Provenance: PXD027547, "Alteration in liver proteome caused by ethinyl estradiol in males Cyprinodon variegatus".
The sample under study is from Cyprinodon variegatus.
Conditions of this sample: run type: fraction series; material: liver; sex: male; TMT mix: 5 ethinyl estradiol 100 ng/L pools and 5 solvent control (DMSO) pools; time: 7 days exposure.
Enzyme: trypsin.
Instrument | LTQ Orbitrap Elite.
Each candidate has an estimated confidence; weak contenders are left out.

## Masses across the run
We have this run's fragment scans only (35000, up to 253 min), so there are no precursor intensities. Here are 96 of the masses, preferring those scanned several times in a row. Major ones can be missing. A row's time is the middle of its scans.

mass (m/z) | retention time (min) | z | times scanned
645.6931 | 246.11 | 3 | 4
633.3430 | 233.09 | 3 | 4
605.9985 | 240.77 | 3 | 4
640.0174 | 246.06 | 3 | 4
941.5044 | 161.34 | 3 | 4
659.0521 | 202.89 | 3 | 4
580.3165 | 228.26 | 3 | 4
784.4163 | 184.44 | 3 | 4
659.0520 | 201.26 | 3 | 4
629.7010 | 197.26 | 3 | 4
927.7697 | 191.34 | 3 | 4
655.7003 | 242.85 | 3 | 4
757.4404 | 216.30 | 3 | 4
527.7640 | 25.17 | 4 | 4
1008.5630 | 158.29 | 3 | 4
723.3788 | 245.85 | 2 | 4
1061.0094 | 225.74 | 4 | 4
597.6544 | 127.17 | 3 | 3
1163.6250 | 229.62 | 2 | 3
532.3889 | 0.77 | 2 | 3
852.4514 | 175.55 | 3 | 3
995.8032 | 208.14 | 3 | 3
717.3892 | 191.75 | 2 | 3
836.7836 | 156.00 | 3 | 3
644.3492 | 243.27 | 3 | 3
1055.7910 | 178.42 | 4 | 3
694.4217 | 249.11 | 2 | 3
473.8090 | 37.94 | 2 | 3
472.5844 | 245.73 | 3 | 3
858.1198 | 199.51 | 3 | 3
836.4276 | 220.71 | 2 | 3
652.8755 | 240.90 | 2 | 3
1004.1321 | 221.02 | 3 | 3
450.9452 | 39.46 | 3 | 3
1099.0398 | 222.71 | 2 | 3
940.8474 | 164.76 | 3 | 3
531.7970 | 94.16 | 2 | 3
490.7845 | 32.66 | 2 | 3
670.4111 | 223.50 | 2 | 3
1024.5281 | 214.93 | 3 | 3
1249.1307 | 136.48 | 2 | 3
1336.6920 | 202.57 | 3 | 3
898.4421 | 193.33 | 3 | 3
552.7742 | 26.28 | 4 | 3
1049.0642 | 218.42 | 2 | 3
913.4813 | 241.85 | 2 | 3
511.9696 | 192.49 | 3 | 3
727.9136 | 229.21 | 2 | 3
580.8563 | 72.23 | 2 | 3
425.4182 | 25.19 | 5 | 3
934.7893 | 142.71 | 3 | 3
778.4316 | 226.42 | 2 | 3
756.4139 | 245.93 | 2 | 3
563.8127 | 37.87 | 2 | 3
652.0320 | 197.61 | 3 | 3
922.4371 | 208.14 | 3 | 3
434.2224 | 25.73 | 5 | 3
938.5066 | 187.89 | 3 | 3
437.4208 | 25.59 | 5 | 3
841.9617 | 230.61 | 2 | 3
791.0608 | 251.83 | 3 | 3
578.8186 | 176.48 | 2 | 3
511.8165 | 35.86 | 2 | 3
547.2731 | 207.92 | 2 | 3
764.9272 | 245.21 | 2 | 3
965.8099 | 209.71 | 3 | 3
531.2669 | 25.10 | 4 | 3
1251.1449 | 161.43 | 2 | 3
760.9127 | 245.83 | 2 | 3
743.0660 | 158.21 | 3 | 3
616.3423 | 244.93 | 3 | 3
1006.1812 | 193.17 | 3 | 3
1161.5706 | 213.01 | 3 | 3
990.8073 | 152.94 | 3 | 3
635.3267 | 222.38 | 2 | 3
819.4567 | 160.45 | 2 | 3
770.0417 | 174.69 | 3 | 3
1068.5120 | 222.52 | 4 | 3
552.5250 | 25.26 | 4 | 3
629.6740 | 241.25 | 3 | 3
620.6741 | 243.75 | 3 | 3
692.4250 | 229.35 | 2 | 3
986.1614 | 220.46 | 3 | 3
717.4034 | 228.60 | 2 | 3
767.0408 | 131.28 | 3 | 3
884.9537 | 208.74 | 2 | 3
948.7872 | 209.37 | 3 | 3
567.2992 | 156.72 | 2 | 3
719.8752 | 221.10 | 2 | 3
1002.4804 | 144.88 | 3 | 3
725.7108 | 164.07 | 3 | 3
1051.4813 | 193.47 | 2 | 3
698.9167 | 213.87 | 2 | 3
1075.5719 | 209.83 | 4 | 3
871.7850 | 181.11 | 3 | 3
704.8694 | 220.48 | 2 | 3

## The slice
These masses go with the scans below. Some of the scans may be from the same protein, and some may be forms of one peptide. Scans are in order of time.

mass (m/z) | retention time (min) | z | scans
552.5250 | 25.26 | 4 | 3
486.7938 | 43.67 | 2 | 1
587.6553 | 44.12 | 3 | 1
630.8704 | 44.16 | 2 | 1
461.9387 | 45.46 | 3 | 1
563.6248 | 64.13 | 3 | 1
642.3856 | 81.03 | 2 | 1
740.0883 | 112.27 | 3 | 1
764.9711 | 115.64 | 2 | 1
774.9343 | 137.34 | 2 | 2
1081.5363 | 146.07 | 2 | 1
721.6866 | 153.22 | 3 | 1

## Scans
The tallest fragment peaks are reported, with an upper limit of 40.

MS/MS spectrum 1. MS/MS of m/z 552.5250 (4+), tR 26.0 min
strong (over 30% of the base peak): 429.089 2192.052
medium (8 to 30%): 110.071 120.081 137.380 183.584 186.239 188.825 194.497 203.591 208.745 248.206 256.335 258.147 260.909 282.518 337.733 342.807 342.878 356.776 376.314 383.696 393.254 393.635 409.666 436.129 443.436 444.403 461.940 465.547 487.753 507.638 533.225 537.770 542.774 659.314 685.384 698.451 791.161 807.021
Candidate peptides: none found

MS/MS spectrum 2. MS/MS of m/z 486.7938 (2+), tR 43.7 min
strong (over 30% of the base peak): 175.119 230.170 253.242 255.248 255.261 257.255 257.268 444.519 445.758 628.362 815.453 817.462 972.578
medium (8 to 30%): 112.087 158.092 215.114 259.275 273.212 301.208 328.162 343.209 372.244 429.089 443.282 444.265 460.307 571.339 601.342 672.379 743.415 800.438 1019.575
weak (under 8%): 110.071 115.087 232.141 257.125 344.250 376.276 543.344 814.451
Candidate peptides: {"(tmt)-AAAQGIGR": 0.99}
Source protein: Dehydrogenase/reductase SDR family member 6 (A0A3Q2CY95)
Labelled peaks: [(175.12, "y1"), (232.14, "y2"), (601.34, "y6"), (672.38, "y7"), (301.21, "b1"), (372.24, "b2"), (443.28, "b3"), (571.34, "b4"), (628.36, "b5"), (158.09, "y1-NH3"), (215.11, "y2-NH3"), (273.21, "a1"), (344.25, "a2"), (543.34, "a4"), (972.58, "parent"), (257.13, "internal-AQG"), (328.16, "internal-AAQG"), (112.09, "Imm-R-NH3"), (230.17, "tag ion")]

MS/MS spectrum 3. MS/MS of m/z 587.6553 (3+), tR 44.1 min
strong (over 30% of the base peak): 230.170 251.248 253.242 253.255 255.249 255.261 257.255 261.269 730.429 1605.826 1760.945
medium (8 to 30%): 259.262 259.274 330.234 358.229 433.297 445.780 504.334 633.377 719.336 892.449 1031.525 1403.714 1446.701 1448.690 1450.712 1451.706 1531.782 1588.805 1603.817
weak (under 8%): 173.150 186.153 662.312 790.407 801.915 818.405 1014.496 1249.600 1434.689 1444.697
Candidate peptides: {"(tmt)-QC(cam)GSGVGRPEAGK(tmt)": 0.99}
Source protein: Transgelin (A0A3Q2E978)
Labelled peaks: [(433.30, "y2"), (504.33, "y3"), (633.38, "y4"), (730.43, "y5"), (1403.71, "y12"), (358.23, "b1"), (662.31, "b4"), (719.34, "b5"), (818.41, "b6"), (1031.53, "b8"), (1014.50, "b8-NH3"), (330.23, "a1"), (790.41, "a6"), (1760.95, "parent"), (230.17, "tag ion")]

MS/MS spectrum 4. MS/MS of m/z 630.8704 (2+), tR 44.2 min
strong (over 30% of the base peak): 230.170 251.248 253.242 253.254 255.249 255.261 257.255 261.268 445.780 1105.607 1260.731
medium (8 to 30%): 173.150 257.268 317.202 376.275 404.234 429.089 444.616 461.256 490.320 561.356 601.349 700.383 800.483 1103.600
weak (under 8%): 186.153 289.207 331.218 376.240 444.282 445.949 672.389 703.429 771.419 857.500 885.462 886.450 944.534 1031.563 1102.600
Candidate peptides: {"(tmt)-SSGPAAANK(tmt)": 0.90}
Source protein: Peptidyl-prolyl cis-trans isomerase (A0A3Q2DJI5)
Labelled peaks: [(376.28, "y1"), (490.32, "y2"), (561.36, "y3"), (703.43, "y5"), (800.48, "y6"), (857.50, "y7"), (944.53, "y8"), (317.20, "b1"), (404.23, "b2"), (461.26, "b3"), (700.38, "b6"), (771.42, "b7"), (885.46, "b8"), (289.21, "a1"), (376.24, "a2"), (672.39, "a6"), (1260.73, "parent"), (230.17, "tag ion")]

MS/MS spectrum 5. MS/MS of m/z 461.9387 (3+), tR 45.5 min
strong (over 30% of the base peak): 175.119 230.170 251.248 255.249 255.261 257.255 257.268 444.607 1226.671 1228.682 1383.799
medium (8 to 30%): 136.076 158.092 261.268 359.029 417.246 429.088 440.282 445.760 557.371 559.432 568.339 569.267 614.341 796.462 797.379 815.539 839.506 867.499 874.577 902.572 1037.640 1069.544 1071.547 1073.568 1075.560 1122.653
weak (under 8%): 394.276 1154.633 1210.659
Candidate peptides: {"(tmt)-K(tmt)VESYGSR": 0.90}
Source protein: Peptidyl-prolyl cis-trans isomerase (A0A3Q2DJI5)
Labelled peaks: [(175.12, "y1"), (569.27, "y5"), (797.38, "y7"), (815.54, "b3"), (902.57, "b4"), (1122.65, "b6"), (158.09, "y1-NH3"), (559.43, "a1"), (874.58, "a4"), (1383.80, "parent"), (136.08, "Imm-Y"), (230.17, "tag ion")]

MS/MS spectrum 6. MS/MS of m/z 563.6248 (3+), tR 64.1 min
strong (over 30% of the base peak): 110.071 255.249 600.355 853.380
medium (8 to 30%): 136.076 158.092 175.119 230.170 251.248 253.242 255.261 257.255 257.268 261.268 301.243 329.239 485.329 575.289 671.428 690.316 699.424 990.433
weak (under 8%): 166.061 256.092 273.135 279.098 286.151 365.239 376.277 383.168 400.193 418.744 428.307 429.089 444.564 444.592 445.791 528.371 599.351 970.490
Candidate peptides: {"(tmt)-VVGDVHYDSANQR": 0.99}
Source protein: methenyltetrahydrofolate cyclohydrolase (A0A3Q2DN64)
Labelled peaks: [(175.12, "y1"), (575.29, "y5"), (690.32, "y6"), (853.38, "y7"), (990.43, "y8"), (329.24, "b1"), (428.31, "b2"), (485.33, "b3"), (600.36, "b4"), (699.42, "b5"), (418.74, "b6++"), (158.09, "y1-NH3"), (286.15, "y2-NH3"), (400.19, "y3-NH3"), (301.24, "a1"), (671.43, "a5"), (279.10, "internal-YD"), (110.07, "Imm-H"), (136.08, "Imm-Y"), (230.17, "tag ion")]

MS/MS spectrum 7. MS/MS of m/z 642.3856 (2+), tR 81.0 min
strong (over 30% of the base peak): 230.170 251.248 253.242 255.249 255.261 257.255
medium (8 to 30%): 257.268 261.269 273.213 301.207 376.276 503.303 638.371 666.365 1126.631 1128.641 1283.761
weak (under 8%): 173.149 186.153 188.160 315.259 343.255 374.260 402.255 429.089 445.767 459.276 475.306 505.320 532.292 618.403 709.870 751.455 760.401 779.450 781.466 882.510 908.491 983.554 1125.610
Candidate peptides: {"(tmt)-ATTYIEK(tmt)": 0.99}
Source protein: Tetratricopeptide repeat protein 39B (A0A3Q2FC80)
Labelled peaks: [(376.28, "y1"), (505.32, "y2"), (618.40, "y3"), (781.47, "y4"), (882.51, "y5"), (983.55, "y6"), (301.21, "b1"), (402.26, "b2"), (503.30, "b3"), (666.37, "b4"), (779.45, "b5"), (908.49, "b6"), (273.21, "a1"), (374.26, "a2"), (475.31, "a3"), (638.37, "a4"), (751.46, "a5"), (1283.76, "parent"), (230.17, "tag ion")]

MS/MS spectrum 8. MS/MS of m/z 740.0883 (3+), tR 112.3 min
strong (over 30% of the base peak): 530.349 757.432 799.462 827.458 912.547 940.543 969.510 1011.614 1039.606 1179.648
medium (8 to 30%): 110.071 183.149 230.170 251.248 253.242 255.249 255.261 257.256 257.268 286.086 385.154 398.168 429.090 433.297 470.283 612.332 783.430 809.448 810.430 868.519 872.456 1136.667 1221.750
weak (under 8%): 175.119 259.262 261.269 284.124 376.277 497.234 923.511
Candidate peptides: {"(tmt)-NREPTIVPIPDANVQIGR": 0.90}
Source protein: Metalloendopeptidase (A0A3Q2D018)
Labelled peaks: [(175.12, "y1"), (757.43, "y7"), (872.46, "y8"), (969.51, "y9"), (1179.65, "y11"), (827.46, "b5"), (940.54, "b6"), (1039.61, "b7"), (1136.67, "b8"), (612.33, "b3-NH3"), (809.45, "b5-H2O"), (810.43, "b5-NH3"), (923.51, "b6-NH3"), (799.46, "a5"), (912.55, "a6"), (1011.61, "a7"), (284.12, "internal-PDA"), (398.17, "internal-PDAN"), (497.23, "internal-PDANV"), (230.17, "tag ion")]

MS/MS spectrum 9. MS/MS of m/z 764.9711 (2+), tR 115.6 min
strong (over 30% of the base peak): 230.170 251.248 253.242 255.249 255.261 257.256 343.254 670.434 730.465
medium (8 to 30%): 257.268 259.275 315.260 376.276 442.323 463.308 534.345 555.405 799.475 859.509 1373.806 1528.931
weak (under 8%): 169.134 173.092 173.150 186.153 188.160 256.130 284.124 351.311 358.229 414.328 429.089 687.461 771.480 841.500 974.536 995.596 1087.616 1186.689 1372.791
Candidate peptides: {"(tmt)-LVLDEPVASK(tmt)": 0.99}
Source protein: Anamorsin (CIAPIN1, A0A3Q2G0S1)
Labelled peaks: [(376.28, "y1"), (463.31, "y2"), (534.35, "y3"), (730.47, "y5"), (859.51, "y6"), (974.54, "y7"), (1087.62, "y8"), (1186.69, "y9"), (343.25, "b1"), (442.32, "b2"), (555.41, "b3"), (670.43, "b4"), (799.48, "b5"), (995.60, "b7"), (841.50, "y6-H2O"), (315.26, "a1"), (414.33, "a2"), (771.48, "a5"), (1528.93, "parent"), (230.17, "tag ion")]

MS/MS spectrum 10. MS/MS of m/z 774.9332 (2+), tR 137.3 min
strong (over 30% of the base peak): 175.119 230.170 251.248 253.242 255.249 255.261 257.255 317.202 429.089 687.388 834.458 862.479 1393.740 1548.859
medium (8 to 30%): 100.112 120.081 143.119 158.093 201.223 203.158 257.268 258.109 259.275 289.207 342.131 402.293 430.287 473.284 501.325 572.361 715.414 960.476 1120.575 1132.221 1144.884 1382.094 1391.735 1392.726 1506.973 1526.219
Candidate peptides: {"(tmt)-SIAADFIEQGIR": 0.99}
Source protein: Dehydrogenase/reductase SDR family member 6 (A0A3Q2CY95)
Labelled peaks: [(175.12, "y1"), (473.28, "y4"), (715.41, "y6"), (862.48, "y7"), (317.20, "b1"), (430.29, "b2"), (501.33, "b3"), (572.36, "b4"), (687.39, "b5"), (834.46, "b6"), (158.09, "y1-NH3"), (960.48, "y8-NH3"), (289.21, "a1"), (402.29, "a2"), (1548.86, "parent"), (258.11, "internal-AAD"), (120.08, "Imm-F"), (230.17, "tag ion")]

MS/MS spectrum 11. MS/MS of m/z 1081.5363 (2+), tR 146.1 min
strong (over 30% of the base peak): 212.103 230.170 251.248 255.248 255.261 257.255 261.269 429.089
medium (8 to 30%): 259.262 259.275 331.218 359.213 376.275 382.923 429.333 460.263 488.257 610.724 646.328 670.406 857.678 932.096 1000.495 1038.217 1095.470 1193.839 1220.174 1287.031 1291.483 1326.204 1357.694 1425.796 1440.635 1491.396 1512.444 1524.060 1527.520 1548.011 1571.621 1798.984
Candidate peptides: {"(tmt)-EEGTYNGDPNWFFK(tmt)": 0.65}
Source protein: Transgelin (A0A3Q2E978), if the peptide is right
Labelled peaks: [(376.28, "y1"), (670.41, "y3"), (359.21, "b1"), (488.26, "b2"), (646.33, "b4"), (1095.47, "b8"), (331.22, "a1"), (460.26, "a2"), (230.17, "tag ion")]

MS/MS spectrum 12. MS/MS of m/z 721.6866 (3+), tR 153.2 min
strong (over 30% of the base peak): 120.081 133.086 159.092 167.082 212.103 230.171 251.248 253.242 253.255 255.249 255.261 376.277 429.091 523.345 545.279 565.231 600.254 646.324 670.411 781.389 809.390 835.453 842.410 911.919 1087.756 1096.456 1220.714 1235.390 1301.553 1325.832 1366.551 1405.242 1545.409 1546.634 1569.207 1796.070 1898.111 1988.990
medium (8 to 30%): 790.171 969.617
Candidate peptides: {"(tmt)-EEGTYN(deam)GDPNWFFK(tmt)": 0.70}
Source protein: Transgelin (A0A3Q2E978), if the peptide is right
Labelled peaks: [(376.28, "y1"), (523.35, "y2"), (670.41, "y3"), (545.28, "b3"), (646.32, "b4"), (809.39, "b5"), (1096.46, "b8"), (120.08, "Imm-F"), (159.09, "Imm-W"), (230.17, "tag ion")]

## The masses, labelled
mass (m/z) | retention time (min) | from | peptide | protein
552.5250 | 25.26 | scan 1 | unassigned | -
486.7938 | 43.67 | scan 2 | (tmt)-AAAQGIGR | Dehydrogenase/reductase SDR family member 6 (A0A3Q2CY95)
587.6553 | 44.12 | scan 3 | (tmt)-QC(cam)GSGVGRPEAGK(tmt) | Transgelin (A0A3Q2E978)
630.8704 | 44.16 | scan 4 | (tmt)-SSGPAAANK(tmt) | Peptidyl-prolyl cis-trans isomerase (A0A3Q2DJI5)
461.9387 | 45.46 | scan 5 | (tmt)-K(tmt)VESYGSR | Peptidyl-prolyl cis-trans isomerase (A0A3Q2DJI5)
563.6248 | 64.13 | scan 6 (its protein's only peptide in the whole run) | (tmt)-VVGDVHYDSANQR | methenyltetrahydrofolate cyclohydrolase (A0A3Q2DN64) (rests on one peptide)
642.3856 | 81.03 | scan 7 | (tmt)-ATTYIEK(tmt) | Tetratricopeptide repeat protein 39B (A0A3Q2FC80)
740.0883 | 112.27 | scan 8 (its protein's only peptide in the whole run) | (tmt)-NREPTIVPIPDANVQIGR | Metalloendopeptidase (A0A3Q2D018) (rests on one peptide)
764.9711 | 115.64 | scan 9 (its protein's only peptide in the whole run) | (tmt)-LVLDEPVASK(tmt) | CIAPIN1 (rests on one peptide)
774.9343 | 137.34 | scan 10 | (tmt)-SIAADFIEQGIR | Dehydrogenase/reductase SDR family member 6 (A0A3Q2CY95)
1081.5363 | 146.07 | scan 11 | (tmt)-EEGTYNGDPNWFFK(tmt) (uncertain) | Transgelin (A0A3Q2E978), if the peptide is right
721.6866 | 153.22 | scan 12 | (tmt)-EEGTYN(deam)GDPNWFFK(tmt) (uncertain) | Transgelin (A0A3Q2E978), if the peptide is right

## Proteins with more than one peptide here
- Scans 2 and 10: 2 peptides of Dehydrogenase/reductase SDR family member 6 (A0A3Q2CY95). These scans cover residues 13-20 and 160-171 of its 245 residues.
- Scans 4 and 5: 2 peptides of Peptidyl-prolyl cis-trans isomerase (A0A3Q2DJI5). These scans cover residues 22-30 and 169-176 of its 193 residues.